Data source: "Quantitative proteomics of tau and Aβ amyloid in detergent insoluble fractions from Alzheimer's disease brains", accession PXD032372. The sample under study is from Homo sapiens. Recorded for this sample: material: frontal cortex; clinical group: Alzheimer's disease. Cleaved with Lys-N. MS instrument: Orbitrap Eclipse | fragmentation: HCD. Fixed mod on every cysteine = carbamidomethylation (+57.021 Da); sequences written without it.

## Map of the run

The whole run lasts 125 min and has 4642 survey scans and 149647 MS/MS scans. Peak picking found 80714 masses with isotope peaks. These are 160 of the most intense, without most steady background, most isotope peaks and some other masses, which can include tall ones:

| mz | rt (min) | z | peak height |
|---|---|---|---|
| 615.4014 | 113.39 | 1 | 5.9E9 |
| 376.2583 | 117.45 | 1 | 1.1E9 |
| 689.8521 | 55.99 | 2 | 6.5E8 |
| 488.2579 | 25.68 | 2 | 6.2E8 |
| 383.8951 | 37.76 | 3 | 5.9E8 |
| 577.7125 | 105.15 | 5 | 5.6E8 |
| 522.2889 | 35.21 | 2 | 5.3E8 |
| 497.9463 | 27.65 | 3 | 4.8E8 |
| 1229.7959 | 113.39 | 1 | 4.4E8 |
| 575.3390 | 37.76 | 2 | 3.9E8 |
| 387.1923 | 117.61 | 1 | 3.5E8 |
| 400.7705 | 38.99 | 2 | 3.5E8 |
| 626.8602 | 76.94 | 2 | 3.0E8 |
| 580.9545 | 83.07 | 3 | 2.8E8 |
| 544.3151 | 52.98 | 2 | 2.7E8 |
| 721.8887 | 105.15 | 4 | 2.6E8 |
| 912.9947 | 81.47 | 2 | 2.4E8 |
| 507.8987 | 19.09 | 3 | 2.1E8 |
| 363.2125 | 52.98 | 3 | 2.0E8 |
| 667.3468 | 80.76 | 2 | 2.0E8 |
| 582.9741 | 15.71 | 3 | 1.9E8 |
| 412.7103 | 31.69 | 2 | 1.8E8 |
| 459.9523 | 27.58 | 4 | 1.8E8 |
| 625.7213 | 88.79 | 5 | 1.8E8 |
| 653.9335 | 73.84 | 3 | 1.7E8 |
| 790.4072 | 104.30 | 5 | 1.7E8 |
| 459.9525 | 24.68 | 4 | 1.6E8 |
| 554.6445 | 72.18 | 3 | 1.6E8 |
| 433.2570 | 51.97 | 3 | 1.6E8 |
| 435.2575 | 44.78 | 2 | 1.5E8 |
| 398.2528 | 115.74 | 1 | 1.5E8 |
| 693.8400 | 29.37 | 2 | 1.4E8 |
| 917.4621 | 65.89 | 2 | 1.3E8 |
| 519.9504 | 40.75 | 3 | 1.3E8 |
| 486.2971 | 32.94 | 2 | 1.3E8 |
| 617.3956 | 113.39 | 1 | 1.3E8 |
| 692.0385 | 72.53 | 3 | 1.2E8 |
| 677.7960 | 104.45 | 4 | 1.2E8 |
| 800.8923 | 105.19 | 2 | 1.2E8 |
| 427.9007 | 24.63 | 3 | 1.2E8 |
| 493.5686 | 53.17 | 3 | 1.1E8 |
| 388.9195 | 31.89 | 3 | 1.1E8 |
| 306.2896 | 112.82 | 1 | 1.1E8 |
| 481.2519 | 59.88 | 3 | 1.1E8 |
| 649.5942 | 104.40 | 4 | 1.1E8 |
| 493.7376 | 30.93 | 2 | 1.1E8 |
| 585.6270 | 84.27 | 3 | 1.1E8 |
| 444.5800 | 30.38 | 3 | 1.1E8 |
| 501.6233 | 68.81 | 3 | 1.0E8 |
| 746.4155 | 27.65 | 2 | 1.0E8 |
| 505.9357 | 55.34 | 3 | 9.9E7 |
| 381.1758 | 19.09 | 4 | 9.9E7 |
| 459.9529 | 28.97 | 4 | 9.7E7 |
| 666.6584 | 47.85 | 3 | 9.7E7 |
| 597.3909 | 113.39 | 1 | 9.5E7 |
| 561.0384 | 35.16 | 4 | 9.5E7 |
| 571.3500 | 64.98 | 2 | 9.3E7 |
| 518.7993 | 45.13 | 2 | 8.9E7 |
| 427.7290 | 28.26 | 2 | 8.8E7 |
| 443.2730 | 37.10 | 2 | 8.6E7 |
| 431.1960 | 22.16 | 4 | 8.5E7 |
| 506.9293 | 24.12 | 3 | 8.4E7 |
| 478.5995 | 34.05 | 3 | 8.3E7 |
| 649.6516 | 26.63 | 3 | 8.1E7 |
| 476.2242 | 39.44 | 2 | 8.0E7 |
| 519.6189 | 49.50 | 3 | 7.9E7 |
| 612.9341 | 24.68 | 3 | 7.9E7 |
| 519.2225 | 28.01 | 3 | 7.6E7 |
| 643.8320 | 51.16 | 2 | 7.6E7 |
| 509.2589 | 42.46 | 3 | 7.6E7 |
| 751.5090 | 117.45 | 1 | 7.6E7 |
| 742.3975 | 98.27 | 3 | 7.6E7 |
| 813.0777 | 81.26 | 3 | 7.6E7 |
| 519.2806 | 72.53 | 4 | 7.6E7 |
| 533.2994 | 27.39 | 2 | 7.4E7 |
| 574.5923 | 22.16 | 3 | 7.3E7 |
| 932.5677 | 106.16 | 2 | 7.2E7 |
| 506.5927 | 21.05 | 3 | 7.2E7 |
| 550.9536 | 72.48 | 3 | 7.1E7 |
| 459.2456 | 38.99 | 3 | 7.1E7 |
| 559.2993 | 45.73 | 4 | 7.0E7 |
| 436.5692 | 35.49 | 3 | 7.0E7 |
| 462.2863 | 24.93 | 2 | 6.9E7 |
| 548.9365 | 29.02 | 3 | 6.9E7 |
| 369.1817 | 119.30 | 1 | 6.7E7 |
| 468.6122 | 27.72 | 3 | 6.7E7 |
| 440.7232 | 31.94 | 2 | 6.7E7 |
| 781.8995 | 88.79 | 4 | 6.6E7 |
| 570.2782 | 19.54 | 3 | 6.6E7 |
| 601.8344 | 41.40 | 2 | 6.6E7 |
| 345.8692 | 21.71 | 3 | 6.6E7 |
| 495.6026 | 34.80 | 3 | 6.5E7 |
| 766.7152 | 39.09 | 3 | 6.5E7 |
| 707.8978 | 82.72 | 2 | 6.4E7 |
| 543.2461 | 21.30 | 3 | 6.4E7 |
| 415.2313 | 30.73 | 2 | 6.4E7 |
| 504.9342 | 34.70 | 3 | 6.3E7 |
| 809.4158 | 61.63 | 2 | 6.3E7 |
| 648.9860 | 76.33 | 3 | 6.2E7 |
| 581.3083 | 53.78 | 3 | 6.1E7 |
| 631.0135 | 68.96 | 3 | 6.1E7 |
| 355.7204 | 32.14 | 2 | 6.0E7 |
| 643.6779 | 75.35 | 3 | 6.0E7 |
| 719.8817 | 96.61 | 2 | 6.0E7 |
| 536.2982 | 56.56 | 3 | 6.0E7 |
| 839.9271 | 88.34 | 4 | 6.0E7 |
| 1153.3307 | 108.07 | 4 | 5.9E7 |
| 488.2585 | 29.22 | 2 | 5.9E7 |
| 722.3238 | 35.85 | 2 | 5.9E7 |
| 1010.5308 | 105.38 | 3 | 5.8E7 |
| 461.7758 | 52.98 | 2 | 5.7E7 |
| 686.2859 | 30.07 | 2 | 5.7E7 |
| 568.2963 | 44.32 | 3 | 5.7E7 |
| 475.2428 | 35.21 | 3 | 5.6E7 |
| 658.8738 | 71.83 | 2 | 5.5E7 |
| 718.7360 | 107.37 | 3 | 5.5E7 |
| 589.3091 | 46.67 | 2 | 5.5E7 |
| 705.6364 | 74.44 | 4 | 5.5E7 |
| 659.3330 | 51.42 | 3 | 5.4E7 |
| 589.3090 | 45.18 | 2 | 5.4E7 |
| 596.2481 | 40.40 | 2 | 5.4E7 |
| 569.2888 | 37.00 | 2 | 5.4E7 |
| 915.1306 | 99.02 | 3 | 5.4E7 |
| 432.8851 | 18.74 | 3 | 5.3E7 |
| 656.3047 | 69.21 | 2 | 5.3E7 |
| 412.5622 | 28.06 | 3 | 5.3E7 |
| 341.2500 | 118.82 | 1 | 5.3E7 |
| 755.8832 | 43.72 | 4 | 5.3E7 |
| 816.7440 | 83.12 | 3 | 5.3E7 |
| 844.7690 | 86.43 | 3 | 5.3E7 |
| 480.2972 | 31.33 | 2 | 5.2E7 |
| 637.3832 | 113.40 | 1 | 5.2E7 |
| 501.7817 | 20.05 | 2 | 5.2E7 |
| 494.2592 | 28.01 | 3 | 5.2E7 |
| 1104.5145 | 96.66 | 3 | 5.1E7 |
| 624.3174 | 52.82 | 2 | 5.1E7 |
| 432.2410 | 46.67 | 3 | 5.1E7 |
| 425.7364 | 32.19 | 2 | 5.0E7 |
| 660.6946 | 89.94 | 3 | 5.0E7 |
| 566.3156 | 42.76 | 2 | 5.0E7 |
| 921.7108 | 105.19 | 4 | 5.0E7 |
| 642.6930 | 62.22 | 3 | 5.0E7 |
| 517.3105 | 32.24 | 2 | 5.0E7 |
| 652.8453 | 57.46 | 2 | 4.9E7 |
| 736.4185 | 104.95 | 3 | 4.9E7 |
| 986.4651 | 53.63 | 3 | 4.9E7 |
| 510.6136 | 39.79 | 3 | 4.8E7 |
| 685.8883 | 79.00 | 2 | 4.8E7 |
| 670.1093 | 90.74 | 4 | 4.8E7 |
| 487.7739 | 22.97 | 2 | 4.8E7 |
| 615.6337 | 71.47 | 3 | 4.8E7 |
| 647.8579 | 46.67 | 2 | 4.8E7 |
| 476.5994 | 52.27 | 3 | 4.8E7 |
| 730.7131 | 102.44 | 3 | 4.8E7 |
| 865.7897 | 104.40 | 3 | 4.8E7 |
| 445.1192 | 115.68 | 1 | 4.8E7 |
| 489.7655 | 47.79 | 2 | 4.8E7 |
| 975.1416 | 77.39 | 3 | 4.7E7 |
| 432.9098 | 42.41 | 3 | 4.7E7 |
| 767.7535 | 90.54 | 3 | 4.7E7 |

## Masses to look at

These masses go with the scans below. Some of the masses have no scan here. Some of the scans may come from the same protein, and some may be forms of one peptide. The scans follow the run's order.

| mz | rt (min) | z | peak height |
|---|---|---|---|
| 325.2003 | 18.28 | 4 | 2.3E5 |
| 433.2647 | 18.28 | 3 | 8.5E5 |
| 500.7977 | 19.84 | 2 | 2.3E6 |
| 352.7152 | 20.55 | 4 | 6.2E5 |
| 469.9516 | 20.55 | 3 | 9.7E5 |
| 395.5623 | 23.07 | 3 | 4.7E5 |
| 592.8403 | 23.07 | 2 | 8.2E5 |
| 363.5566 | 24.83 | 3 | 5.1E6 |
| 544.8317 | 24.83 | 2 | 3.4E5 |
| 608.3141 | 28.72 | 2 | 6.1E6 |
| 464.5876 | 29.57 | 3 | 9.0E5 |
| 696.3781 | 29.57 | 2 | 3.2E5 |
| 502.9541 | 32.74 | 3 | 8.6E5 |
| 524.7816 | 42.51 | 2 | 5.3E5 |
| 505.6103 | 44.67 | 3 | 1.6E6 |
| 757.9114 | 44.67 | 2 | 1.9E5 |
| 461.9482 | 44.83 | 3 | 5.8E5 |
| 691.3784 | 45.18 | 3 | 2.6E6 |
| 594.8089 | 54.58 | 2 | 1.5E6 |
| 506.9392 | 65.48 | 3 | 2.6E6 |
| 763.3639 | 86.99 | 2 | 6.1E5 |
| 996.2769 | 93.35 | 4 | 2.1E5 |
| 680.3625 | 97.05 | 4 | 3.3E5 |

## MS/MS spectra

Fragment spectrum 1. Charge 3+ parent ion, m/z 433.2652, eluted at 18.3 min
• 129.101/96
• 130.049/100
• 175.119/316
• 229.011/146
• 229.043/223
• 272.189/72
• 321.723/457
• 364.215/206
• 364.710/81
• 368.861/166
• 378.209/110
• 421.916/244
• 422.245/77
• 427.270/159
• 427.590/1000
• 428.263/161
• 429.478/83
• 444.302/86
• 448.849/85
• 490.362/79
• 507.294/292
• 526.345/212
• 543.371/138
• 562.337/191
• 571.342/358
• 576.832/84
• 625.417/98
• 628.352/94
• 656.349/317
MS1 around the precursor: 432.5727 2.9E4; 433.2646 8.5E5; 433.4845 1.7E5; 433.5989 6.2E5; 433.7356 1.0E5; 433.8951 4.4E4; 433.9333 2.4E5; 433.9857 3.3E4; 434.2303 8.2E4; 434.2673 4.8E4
Peak identities: 175.119 is y1 | 444.302 is y3 | 543.371 is y4 | 272.189 is y4++ | 321.723 is y5++ | 507.294 is y8++ | 656.349 is b5 | 378.209 is b6++ | 562.337 is b9++ | 526.345 is y4-NH3 | 625.417 is y5-NH3 | 576.832 is y9-NH3++ | 628.352 is a5 | 427.590 is parent-NH3+++
Suggested sequence: KRNQEVVLRR (confidence 99%)

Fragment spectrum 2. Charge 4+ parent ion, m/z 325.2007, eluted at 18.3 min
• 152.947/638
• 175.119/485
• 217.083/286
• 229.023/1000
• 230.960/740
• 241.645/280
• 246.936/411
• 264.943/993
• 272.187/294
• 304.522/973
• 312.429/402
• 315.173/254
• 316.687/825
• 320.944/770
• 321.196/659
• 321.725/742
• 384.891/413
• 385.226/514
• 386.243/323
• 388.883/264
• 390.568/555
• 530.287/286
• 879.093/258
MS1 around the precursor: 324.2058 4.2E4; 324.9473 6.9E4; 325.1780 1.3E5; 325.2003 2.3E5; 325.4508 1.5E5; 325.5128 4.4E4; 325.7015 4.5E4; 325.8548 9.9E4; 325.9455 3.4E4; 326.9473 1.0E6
Same neutral mass as scan 1, in a different charge state and at about the same time. The peaks in common include that scan's y1, y4++ and y5++.
Peak identities: 175.119 is y1 | 272.187 is y4++ | 321.725 is y5++ | 386.243 is y6++ | 390.568 is y9+++ | 320.944 is parent-NH3++++ | 321.196 is parent-NH3++++ M+1
Suggested sequence: KRNQEVVLRR (confidence 99%)

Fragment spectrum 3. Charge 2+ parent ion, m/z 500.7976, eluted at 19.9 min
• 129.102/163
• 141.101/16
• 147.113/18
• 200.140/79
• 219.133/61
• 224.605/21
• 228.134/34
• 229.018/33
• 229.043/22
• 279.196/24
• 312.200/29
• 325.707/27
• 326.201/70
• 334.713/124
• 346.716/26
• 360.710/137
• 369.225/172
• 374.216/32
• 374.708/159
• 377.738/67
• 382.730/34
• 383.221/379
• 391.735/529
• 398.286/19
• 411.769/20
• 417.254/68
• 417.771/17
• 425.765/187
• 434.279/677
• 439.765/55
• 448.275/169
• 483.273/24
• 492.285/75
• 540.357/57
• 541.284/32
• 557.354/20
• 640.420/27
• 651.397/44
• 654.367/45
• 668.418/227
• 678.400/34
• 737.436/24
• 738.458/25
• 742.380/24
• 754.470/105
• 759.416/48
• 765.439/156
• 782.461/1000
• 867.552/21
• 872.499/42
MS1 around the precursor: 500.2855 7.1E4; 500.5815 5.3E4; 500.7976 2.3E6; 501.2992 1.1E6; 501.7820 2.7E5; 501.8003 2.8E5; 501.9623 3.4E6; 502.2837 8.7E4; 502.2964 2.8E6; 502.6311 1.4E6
Peak identities: 219.133 is y2 | 759.416 is y7 | 872.499 is y8 | 398.286 is b3 | 540.357 is b5 | 668.418 is b6 | 334.713 is b6++ | 782.461 is b7 | 391.735 is b7++ | 448.275 is b8++ | 742.380 is y7-NH3 | 651.397 is b6-NH3 | 325.707 is b6-H2O++ | 326.201 is b6-NH3++ | 765.439 is b7-NH3 | 382.730 is b7-H2O++ | 383.221 is b7-NH3++ | 439.765 is b8-NH3++ | 640.420 is a6 | 754.470 is a7 | 492.285 is parent-NH3++ | 200.140 is int(NI-CO) | 228.134 is int(NI)
Suggested sequence: KIRAAQNIS (confidence 99%)

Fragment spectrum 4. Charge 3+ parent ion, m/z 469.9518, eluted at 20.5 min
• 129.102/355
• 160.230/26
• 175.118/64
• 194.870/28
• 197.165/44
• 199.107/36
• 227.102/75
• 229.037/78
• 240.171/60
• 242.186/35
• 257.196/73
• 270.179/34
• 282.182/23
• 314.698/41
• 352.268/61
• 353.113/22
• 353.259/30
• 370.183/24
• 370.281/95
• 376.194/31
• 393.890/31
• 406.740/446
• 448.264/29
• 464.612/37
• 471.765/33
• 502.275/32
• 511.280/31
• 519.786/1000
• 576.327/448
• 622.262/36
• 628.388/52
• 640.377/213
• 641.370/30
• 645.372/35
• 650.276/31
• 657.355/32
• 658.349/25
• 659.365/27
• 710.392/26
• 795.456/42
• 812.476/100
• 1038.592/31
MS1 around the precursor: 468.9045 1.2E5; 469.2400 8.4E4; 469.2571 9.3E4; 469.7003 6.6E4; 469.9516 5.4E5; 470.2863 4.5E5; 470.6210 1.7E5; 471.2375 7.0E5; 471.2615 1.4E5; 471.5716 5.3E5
Peak identities: 175.118 is y1 | 628.388 is y5 | 314.698 is y5++ | 812.476 is y7 | 406.740 is y7++ | 519.786 is y9++ | 576.327 is y10++ | 640.377 is y11++ | 257.196 is b2 | 129.102 is b2++ | 370.281 is b3 | 240.171 is b2-NH3 | 352.268 is b3-H2O | 199.107 is int(PE-CO) | 227.102 is int(PE) | 242.186 is int(KI)
Suggested sequence: KKIPEPSPVTRR (confidence 99%)

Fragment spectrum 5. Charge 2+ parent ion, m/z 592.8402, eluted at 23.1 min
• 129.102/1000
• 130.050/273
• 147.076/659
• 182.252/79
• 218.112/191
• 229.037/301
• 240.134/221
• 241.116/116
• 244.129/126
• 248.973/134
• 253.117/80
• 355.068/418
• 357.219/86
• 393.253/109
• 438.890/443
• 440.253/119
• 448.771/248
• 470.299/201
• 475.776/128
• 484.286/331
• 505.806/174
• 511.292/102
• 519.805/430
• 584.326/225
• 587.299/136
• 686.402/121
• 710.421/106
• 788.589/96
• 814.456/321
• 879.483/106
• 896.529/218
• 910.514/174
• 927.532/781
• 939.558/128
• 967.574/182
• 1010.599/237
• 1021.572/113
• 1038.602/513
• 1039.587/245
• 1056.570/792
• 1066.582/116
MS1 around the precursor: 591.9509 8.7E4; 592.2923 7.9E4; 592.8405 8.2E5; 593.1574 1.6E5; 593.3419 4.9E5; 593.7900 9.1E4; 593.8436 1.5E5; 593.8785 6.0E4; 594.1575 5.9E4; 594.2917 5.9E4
Peak identities: 147.076 is y1 | 218.112 is y2 | 686.402 is y6 | 814.456 is y7 | 927.532 is y8 | 1056.570 is y9 | 896.529 is b7 | 448.771 is b7++ | 967.574 is b8 | 484.286 is b8++ | 1038.602 is b9 | 519.805 is b9++ | 130.050 is y1-NH3 | 910.514 is y8-NH3 | 240.134 is b2-H2O | 241.116 is b2-NH3 | 440.253 is b7-NH3++ | 475.776 is b8-NH3++ | 1021.572 is b9-NH3 | 511.292 is b9-NH3++ | 584.326 is parent-NH3++
Suggested sequence: KELQRLQAAQ (confidence 99%)

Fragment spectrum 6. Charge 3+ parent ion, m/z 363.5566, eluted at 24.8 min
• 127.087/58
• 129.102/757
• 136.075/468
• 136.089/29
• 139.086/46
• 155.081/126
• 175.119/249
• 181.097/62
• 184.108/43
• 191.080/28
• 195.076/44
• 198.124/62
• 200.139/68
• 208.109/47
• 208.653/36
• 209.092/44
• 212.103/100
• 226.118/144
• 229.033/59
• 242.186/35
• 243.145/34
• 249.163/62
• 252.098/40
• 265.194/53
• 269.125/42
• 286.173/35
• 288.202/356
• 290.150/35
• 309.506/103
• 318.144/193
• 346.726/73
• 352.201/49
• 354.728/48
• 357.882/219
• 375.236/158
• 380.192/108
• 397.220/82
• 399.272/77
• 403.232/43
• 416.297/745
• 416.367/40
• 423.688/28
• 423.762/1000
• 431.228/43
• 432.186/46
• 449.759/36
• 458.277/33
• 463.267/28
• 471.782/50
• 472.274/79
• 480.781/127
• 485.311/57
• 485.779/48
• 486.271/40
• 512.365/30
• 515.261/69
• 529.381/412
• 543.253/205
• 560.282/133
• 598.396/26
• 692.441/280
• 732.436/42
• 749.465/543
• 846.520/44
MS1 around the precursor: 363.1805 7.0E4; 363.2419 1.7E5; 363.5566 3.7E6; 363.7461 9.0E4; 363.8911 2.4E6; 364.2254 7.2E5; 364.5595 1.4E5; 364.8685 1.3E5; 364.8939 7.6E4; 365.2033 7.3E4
Peak identities: 175.119 is y1 | 288.202 is y2 | 416.297 is y3 | 208.653 is y3++ | 529.381 is y4 | 265.194 is y4++ | 692.441 is y5 | 346.726 is y5++ | 749.465 is y6 | 375.236 is y6++ | 846.520 is y7 | 423.762 is y7++ | 480.781 is y8++ | 243.145 is b2 | 397.220 is b4 | 560.282 is b5 | 399.272 is y3-NH3 | 200.139 is y3-NH3++ | 732.436 is y6-NH3 | 472.274 is y8-NH3++ | 226.118 is b2-NH3 | 380.192 is b4-NH3 | 543.253 is b5-NH3 | 357.882 is parent-NH3+++ | 127.087 is int(PG-CO) | 155.081 is int(PG) | 184.108 is int(NP-CO) | 212.103 is int(NP) | 242.186 is int(IK) | 269.125 is int(NPG) | 318.144 is int(PGY) | 431.228 is int(PGYI) | 432.186 is int(NPGY) | 136.075 is Imm-Y
Suggested sequence: KNPGYIKLR (confidence 99%)

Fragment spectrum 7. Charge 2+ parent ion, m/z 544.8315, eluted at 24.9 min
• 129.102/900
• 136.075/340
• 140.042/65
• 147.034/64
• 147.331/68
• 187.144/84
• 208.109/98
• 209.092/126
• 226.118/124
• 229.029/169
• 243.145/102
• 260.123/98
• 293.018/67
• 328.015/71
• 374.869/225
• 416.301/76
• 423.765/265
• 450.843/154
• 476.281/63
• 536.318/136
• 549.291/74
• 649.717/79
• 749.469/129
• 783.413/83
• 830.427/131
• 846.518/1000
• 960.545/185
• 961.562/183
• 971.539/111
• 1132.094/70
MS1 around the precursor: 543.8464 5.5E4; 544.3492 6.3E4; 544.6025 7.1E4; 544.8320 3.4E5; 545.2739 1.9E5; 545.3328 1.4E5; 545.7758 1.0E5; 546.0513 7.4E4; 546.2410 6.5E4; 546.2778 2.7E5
The same neutral mass as scan 6, at another charge and at about the same time. The peaks in common include scan 6's b2, y3, y6, y7 and y7++.
Peak identities: 416.301 is y3 | 749.469 is y6 | 846.518 is y7 | 423.765 is y7++ | 243.145 is b2 | 226.118 is b2-NH3 | 536.318 is parent-NH3++ | 136.075 is Imm-Y
Suggested sequence: KNPGYIKLR (confidence 99%)

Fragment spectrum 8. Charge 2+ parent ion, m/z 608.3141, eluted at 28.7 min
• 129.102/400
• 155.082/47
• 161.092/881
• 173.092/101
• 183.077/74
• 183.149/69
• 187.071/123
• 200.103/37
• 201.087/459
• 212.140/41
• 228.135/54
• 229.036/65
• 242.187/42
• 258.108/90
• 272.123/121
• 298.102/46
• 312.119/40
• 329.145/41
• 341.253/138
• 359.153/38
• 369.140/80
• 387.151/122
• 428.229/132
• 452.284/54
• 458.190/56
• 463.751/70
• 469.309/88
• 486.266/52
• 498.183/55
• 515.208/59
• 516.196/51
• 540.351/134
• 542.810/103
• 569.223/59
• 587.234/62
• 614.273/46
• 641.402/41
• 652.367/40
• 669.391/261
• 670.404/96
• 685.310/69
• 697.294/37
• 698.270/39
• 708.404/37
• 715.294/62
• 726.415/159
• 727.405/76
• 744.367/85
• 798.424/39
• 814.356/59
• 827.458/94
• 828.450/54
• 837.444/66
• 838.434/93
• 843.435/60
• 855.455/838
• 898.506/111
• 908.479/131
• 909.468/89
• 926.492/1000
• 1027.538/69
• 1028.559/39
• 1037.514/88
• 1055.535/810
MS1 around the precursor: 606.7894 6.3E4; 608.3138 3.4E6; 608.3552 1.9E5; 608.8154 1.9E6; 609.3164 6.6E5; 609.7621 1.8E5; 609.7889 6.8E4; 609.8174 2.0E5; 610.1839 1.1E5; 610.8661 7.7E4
Peak identities: 161.092 is y2 | 242.187 is b2 | 341.253 is b3 | 469.309 is b4 | 540.351 is b5 | 669.391 is b6 | 726.415 is b7 | 855.455 is b8 | 428.229 is b8++ | 926.492 is b9 | 463.751 is b9++ | 1055.535 is b10 | 272.123 is y3-H2O | 452.284 is b4-NH3 | 652.367 is b6-NH3 | 708.404 is b7-H2O | 837.444 is b8-H2O | 838.434 is b8-NH3 | 908.479 is b9-H2O | 909.468 is b9-NH3 | 1037.514 is b10-H2O | 827.458 is a8 | 1027.538 is a10 | 173.092 is int(AE-CO) | 183.077 is int(AE-H2O) | 187.071 is int(EG) | 200.103 is int(QA) | 201.087 is int(AE) | 228.135 is int(VQ) | 258.108 is int(AEG) | 329.145 is int(QAE) | 387.151 is int(AEGE)
Suggested sequence: KIVQAEGEAEAA (confidence 99%)

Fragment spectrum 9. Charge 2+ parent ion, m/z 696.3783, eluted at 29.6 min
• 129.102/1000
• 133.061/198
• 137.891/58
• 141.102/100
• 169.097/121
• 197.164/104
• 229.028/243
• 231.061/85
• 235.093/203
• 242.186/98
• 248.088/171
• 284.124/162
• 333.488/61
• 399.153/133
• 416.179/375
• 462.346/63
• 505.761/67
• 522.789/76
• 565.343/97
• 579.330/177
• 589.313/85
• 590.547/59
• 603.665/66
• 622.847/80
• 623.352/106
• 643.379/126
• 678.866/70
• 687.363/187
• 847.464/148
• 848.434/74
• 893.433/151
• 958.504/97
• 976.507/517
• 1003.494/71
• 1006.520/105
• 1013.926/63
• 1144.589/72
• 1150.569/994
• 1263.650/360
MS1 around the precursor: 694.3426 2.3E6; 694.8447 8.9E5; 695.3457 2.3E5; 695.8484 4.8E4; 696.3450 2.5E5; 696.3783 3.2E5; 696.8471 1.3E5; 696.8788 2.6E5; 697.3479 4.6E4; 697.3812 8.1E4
Peak identities: 235.093 is y2 | 893.433 is y8 | 1006.520 is y9 | 1150.569 is y11 | 1263.650 is y12 | 242.186 is b2 | 522.789 is b10++ | 579.330 is b11++ | 622.847 is b12++ | 687.363 is parent-H2O++ | 623.352 is b12++ M+1
Suggested sequence: KIGSISRQSSLSE (confidence 99%)

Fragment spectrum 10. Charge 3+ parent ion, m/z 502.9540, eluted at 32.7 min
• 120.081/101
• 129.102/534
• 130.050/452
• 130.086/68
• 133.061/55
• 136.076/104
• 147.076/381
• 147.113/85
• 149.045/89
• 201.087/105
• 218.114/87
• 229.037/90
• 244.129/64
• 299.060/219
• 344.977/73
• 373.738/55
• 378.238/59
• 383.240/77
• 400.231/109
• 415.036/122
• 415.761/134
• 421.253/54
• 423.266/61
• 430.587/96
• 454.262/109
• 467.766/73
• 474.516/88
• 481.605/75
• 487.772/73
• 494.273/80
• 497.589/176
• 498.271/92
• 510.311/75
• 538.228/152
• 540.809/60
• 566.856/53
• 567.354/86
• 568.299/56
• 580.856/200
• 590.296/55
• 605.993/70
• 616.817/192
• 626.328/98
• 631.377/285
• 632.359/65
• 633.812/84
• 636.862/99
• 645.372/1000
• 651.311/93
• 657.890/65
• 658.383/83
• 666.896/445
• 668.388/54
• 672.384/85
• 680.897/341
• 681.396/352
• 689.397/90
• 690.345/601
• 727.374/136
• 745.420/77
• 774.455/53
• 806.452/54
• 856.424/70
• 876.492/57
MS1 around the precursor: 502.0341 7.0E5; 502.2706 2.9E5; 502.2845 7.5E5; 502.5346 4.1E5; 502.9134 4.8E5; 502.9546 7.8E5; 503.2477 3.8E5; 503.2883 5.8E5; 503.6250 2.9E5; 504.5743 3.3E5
Peak identities: 147.076 is y1 | 218.114 is y2 | 400.231 is b3 | 467.766 is b7++ | 580.856 is b9++ | 645.372 is b10++ | 680.897 is b11++ | 130.050 is y1-NH3 | 201.087 is y2-NH3 | 636.862 is b10-NH3++ | 672.384 is b11-NH3++ | 681.396 is b11++ M+1
Suggested sequence: KRDHQLRLLEAQ (confidence 90%)

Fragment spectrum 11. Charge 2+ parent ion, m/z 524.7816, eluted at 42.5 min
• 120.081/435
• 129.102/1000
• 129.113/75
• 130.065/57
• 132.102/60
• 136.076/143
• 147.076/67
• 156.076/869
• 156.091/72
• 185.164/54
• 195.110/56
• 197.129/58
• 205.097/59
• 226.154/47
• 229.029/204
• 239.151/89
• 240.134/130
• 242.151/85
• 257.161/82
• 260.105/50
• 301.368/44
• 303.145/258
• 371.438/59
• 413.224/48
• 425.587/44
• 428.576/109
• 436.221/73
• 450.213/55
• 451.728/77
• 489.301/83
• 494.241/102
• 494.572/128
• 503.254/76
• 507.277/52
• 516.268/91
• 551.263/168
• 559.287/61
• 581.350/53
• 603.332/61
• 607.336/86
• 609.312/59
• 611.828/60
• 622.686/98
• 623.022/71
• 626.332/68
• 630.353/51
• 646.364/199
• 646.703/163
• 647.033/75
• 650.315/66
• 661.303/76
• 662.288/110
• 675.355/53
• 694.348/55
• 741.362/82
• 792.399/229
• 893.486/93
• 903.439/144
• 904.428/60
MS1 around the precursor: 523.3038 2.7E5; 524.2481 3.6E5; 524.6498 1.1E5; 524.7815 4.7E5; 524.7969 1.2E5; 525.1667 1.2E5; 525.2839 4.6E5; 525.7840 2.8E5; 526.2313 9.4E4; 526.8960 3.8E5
Peak identities: 156.076 is y1 | 303.145 is y2 | 450.213 is y3 | 551.263 is y4 | 792.399 is y6 | 257.161 is b2 | 893.486 is b7 | 661.303 is y5-H2O | 662.288 is y5-NH3 | 903.439 is y7-NH3 | 451.728 is y7-H2O++ | 239.151 is b2-H2O | 240.134 is b2-NH3 | 516.268 is parent-NH3++ | 242.151 is int(QL) | 120.081 is Imm-F
Suggested sequence: KQLQTFFH (confidence 99%)

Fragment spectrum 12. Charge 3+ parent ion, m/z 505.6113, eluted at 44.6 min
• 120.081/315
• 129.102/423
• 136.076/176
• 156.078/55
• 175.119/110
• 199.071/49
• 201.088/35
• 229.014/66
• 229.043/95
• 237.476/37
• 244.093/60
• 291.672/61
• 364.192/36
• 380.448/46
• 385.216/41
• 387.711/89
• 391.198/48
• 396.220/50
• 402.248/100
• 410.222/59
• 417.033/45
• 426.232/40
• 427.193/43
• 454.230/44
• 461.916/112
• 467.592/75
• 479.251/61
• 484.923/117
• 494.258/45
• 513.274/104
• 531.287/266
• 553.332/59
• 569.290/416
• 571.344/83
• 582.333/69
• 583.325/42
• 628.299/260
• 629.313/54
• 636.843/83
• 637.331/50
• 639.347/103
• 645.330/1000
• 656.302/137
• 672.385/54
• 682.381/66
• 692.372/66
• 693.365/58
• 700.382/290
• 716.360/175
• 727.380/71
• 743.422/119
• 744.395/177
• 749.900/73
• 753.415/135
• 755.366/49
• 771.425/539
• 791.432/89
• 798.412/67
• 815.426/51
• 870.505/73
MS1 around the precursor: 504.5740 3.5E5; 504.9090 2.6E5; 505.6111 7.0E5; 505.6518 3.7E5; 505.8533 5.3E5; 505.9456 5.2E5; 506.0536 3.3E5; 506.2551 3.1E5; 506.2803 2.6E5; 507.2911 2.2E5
Peak identities: 175.119 is y1 | 402.248 is y3 | 531.287 is y4 | 645.330 is y5 | 744.395 is y6 | 815.426 is y7 | 637.331 is y11++ | 571.344 is b5 | 700.382 is b6 | 771.425 is b7 | 870.505 is b8 | 385.216 is y3-NH3 | 513.274 is y4-H2O | 628.299 is y5-NH3 | 727.380 is y6-NH3 | 364.192 is y6-NH3++ | 798.412 is y7-NH3 | 553.332 is b5-H2O | 682.381 is b6-H2O | 753.415 is b7-H2O | 201.088 is int(EA) | 244.093 is int(NE)
Suggested sequence: KLLESEAVNENLR (confidence 99%)

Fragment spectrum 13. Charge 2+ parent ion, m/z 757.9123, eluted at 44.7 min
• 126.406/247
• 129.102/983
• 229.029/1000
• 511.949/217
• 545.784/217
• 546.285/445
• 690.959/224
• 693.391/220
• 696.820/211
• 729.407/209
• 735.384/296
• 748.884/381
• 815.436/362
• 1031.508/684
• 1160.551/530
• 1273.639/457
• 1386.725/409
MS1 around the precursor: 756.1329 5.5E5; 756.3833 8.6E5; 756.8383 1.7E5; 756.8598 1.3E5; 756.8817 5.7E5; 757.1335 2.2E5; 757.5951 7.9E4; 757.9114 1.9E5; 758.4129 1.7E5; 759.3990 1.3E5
Peak identities: 815.436 is y7 | 1031.508 is y9 | 1160.551 is y10 | 1273.639 is y11 | 1386.725 is y12
Suggested sequence: KLLESEAVNENLR (confidence 90%)

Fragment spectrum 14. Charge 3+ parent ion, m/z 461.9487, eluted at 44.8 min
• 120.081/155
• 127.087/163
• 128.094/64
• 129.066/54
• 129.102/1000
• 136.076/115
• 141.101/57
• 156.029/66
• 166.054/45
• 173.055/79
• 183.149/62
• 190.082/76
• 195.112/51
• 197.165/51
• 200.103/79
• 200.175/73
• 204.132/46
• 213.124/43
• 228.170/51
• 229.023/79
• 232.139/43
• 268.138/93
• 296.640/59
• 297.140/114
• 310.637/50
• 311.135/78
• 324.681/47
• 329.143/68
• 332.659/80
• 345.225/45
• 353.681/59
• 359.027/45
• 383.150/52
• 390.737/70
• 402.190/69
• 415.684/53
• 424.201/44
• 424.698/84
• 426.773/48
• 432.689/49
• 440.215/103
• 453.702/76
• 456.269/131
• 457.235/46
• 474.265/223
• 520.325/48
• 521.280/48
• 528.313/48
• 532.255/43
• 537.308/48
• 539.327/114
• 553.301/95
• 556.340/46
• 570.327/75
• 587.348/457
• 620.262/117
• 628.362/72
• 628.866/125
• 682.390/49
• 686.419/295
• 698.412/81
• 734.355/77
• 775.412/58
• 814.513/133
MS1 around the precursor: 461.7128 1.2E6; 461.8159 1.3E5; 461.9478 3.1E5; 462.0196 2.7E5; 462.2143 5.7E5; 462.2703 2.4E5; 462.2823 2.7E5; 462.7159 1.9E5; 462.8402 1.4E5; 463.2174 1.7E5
Peak identities: 345.225 is y3 | 474.265 is y4 | 587.348 is y5 | 686.419 is y6 | 814.513 is y7 | 628.362 is y11++ | 457.235 is b4 | 570.327 is b5 | 698.412 is b6 | 440.215 is b4-NH3 | 553.301 is b5-NH3 | 390.737 is b7-NH3++ | 456.269 is parent-NH3+++ | 311.135 is int(EAQ-H2O) | 329.143 is int(EAQ)
Suggested sequence: KEAQIKVLEGRL (confidence 99%)

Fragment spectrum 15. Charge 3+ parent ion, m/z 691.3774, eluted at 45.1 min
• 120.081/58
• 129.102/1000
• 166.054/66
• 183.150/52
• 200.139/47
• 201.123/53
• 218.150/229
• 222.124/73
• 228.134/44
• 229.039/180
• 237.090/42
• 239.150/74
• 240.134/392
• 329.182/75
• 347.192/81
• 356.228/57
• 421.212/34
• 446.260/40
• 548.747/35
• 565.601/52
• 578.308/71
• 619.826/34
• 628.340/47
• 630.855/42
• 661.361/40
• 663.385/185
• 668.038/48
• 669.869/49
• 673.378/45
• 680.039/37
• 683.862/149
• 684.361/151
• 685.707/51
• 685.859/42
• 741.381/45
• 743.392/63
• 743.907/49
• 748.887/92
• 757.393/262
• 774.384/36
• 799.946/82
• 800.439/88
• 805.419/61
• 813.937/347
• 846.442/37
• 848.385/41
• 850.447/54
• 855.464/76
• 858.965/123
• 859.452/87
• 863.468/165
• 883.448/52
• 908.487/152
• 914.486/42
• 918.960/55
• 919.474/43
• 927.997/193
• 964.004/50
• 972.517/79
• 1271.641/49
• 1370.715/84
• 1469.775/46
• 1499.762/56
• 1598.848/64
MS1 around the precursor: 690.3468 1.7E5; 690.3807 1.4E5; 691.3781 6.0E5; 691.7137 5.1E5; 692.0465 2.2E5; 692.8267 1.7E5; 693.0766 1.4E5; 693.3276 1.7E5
Peak identities: 218.150 is y2 | 347.192 is y3 | 446.260 is y4 | 630.855 is y11++ | 908.487 is y16++ | 972.517 is y17++ | 356.228 is b3 | 619.826 is b11++ | 683.862 is b12++ | 757.393 is b13++ | 813.937 is b14++ | 863.468 is b15++ | 927.997 is b16++ | 200.139 is y2-H2O | 201.123 is y2-NH3 | 329.182 is y3-H2O | 850.447 is y15-NH3++ | 964.004 is y17-NH3++ | 239.150 is b2-H2O | 240.134 is b2-NH3 | 120.081 is b2-H2O++ | 748.887 is b13-NH3++ | 805.419 is b14-NH3++ | 919.474 is b16-NH3++ | 685.707 is parent-NH3+++ | 228.134 is int(QV) | 684.361 is b12++ M+1
Suggested sequence: KQVAQQEAQRAQFLVEKA (confidence 99%)

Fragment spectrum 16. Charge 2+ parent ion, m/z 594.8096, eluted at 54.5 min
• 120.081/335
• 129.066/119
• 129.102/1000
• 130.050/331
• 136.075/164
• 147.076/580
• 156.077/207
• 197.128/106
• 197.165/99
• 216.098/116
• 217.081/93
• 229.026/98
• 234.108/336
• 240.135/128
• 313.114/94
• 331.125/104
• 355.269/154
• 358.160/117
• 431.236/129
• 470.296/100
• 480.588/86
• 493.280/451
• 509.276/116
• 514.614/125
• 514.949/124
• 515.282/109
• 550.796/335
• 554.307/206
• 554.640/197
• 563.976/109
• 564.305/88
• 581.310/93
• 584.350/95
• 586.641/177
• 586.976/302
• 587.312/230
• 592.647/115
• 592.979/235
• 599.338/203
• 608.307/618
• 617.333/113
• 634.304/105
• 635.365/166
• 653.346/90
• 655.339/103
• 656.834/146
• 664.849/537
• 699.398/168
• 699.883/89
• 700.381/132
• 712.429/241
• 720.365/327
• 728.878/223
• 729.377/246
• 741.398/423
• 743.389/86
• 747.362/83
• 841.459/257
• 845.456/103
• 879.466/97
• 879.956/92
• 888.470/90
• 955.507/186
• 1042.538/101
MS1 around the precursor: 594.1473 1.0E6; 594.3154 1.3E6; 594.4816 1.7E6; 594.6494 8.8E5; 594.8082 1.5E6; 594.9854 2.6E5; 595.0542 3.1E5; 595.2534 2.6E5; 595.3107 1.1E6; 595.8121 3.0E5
Peak identities: 147.076 is y1 | 234.108 is y2 | 355.269 is b3 | 470.296 is b4 | 599.338 is b5 | 712.429 is b6 | 841.459 is b7 | 955.507 is b8 | 1042.538 is b9 | 129.066 is y1-H2O | 130.050 is y1-NH3 | 216.098 is y2-H2O | 217.081 is y2-NH3 | 331.125 is y3-NH3 | 358.160 is int(IDE)
Suggested sequence: KLIDELENSQ (confidence 99%)

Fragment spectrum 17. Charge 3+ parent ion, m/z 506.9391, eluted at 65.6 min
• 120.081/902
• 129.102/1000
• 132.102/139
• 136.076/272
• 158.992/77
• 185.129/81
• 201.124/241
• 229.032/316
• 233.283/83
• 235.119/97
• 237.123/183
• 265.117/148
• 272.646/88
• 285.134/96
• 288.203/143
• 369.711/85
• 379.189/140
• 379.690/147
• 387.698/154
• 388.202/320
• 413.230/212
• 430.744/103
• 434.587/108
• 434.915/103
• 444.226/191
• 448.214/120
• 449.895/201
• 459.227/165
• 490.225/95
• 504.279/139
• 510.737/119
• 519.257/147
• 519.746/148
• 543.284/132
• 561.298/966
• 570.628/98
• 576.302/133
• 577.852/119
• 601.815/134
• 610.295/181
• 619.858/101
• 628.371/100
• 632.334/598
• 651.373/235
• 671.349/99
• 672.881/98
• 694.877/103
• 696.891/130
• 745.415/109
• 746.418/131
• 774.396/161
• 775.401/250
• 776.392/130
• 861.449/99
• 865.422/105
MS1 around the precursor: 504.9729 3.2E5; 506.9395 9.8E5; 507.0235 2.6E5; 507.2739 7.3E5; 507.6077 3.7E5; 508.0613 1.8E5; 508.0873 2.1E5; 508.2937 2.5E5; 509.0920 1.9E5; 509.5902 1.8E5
Peak identities: 132.102 is y1 | 288.203 is y2 | 504.279 is y4 | 561.298 is y5 | 632.334 is y6 | 745.415 is y7 | 413.230 is b3 | 774.396 is b6 | 387.698 is b6++ | 543.284 is y5-H2O | 379.189 is b6-NH3++ | 120.081 is Imm-F
Suggested sequence: KFHFVDLAGSERL (confidence 99%)

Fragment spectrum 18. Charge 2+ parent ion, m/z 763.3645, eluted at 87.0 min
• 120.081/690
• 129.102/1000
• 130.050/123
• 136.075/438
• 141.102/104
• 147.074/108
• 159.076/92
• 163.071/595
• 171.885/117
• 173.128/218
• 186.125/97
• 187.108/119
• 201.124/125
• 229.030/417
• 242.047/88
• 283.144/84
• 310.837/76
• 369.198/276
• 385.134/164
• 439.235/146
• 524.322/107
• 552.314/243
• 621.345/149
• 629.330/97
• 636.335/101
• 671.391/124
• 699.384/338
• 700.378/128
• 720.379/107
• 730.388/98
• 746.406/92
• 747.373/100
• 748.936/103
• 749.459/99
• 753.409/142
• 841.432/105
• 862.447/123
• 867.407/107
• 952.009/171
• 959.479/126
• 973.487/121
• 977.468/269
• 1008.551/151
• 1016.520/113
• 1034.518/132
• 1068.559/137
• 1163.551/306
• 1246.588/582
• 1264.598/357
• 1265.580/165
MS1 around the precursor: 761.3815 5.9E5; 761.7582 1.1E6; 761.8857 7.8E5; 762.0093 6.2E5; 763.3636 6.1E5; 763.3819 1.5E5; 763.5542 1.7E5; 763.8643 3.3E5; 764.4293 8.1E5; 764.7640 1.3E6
Peak identities: 163.071 is y2 | 439.235 is b3 | 552.314 is b4 | 699.384 is b5 | 862.447 is b6 | 977.468 is b7 | 1034.518 is b8 | 1163.551 is b9 | 1264.598 is b10 | 959.479 is b7-H2O | 1246.588 is b10-H2O | 524.322 is a4 | 671.391 is a5 | 173.128 is int(TV-CO) | 187.108 is int(VS) | 201.124 is int(TV) | 120.081 is Imm-F | 136.075 is Imm-Y
Suggested sequence: KYFLFYDGETVSG (confidence 99%)

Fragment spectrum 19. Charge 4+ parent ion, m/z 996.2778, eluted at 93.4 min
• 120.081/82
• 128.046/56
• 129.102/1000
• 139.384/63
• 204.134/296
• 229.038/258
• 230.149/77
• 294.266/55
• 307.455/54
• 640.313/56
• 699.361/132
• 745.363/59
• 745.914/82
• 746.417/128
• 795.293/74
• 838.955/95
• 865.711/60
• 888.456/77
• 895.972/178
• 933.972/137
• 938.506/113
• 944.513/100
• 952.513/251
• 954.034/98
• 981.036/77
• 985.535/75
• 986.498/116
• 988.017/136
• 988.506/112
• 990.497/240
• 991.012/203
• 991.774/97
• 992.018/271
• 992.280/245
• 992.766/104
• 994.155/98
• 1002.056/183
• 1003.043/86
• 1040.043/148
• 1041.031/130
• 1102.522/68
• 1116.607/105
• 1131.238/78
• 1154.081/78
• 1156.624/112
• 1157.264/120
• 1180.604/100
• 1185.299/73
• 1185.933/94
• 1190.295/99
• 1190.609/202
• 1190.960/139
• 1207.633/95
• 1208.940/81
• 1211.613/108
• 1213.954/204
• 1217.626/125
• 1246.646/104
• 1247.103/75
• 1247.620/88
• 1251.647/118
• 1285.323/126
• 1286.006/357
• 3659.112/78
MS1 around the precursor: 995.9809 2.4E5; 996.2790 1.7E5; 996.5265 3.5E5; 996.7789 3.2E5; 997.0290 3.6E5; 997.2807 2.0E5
Peak identities: 204.134 is y2 | 933.972 is y17++ | 990.497 is y18++ | 1040.043 is y19++ | 1246.646 is y23++ | 1190.295 is y32+++ | 1213.954 is y33+++ | 1251.647 is y34+++ | 1285.323 is y35+++ | 230.149 is b2 | 745.914 is b13++ | 838.955 is b15++ | 895.972 is b16++ | 952.513 is b17++ | 1002.056 is b18++ | 991.774 is parent-H2O++++ | 992.018 is parent-NH3++++ | 120.081 is Imm-F | 746.417 is b13++ M+1
Suggested sequence: KTIATSQNRIYLTADNLVLNLQDESFTRGSDSLIKG (confidence 90%)

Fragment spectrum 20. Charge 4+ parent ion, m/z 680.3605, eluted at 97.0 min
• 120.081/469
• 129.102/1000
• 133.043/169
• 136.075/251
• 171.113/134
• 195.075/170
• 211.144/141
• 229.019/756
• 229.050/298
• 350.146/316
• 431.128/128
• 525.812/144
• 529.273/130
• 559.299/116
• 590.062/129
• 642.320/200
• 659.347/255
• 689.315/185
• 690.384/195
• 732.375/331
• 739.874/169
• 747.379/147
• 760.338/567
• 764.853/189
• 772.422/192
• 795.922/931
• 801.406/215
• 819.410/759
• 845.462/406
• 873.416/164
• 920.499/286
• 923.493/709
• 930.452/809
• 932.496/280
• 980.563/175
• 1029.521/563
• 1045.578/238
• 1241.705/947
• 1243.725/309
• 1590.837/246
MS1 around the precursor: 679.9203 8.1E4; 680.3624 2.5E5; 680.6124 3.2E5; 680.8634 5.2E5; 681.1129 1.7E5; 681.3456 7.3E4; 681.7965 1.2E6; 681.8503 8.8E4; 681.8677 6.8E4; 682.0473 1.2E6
Peak identities: 732.375 is y7 | 819.410 is y8 | 932.496 is y9 | 1045.578 is y10 | 1241.705 is y12 | 1590.837 is y15 | 795.922 is y15++ | 845.462 is y16++ | 923.493 is y18++ | 529.273 is b4 | 689.315 is b5 | 760.338 is b6 | 873.416 is b7 | 930.452 is b8 | 1029.521 is b9 | 801.406 is y8-H2O | 171.113 is int(LG) | 350.146 is int(PDH) | 659.347 is int(PDHPVL) | 133.043 is Imm-C(cam)
Suggested sequence: KDWVCALGVVPDHPVLLSGCRGGIL (confidence 99%)

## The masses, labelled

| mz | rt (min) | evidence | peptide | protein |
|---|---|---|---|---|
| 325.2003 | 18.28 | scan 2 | KRNQEVVLRR | KIF21A |
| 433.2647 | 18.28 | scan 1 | KRNQEVVLRR | KIF21A |
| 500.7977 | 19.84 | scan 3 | KIRAAQNIS | PHB2 |
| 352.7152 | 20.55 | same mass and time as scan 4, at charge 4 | KKIPEPSPVTRR | KIF21A |
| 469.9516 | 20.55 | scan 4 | KKIPEPSPVTRR | KIF21A |
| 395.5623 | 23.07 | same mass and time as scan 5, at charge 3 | KELQRLQAAQ | KIF21A |
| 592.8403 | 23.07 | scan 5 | KELQRLQAAQ | KIF21A |
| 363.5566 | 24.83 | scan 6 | KNPGYIKLR | PHB2 |
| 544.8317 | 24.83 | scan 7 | KNPGYIKLR | PHB2 |
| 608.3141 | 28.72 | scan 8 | KIVQAEGEAEAA | PHB2 |
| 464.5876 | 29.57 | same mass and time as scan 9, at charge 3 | KIGSISRQSSLSE | KIF21A |
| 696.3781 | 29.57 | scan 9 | KIGSISRQSSLSE | KIF21A |
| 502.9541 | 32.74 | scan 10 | KRDHQLRLLEAQ | KIF21A |
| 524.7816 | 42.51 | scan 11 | KQLQTFFH | ACOT1 (or a close relative) |
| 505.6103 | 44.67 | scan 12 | KLLESEAVNENLR | KIF21A |
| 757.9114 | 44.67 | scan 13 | KLLESEAVNENLR | KIF21A |
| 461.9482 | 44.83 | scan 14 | KEAQIKVLEGRL | KIF21A |
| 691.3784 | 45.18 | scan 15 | KQVAQQEAQRAQFLVEKA | PHB2 |
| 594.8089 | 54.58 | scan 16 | KLIDELENSQ | KIF21A (or a close relative) |
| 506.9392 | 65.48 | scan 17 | KFHFVDLAGSERL | KIF21A (or a close relative) |
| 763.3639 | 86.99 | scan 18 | KYFLFYDGETVSG | VPS26B |
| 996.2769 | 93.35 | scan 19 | KTIATSQNRIYLTADNLVLNLQDESFTRGSDSLIKG | PHB2 |
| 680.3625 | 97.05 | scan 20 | KDWVCALGVVPDHPVLLSGCRGGIL | KIF21A |

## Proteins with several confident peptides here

- Scans 1, 2, 4, 5, 9, 10, 12, 13, 14, 16, 17 and 20: 10 peptides of Kinesin-like protein KIF21A (KIF21A, Q7Z4S6). These scans cover residues 269-281, 492-504, 659-668, 730-739, 804-825, 1058-1069, 1220-1244 and 1584-1608 of its 1674 residues. 2 of the peptides could also come from a close relative.
- Scans 3, 6, 7, 8, 15 and 19: 5 peptides of Prohibitin-2 (PHB2, Q99623). These scans cover residues 200-217, 224-235 and 244-297 of its 299 residues.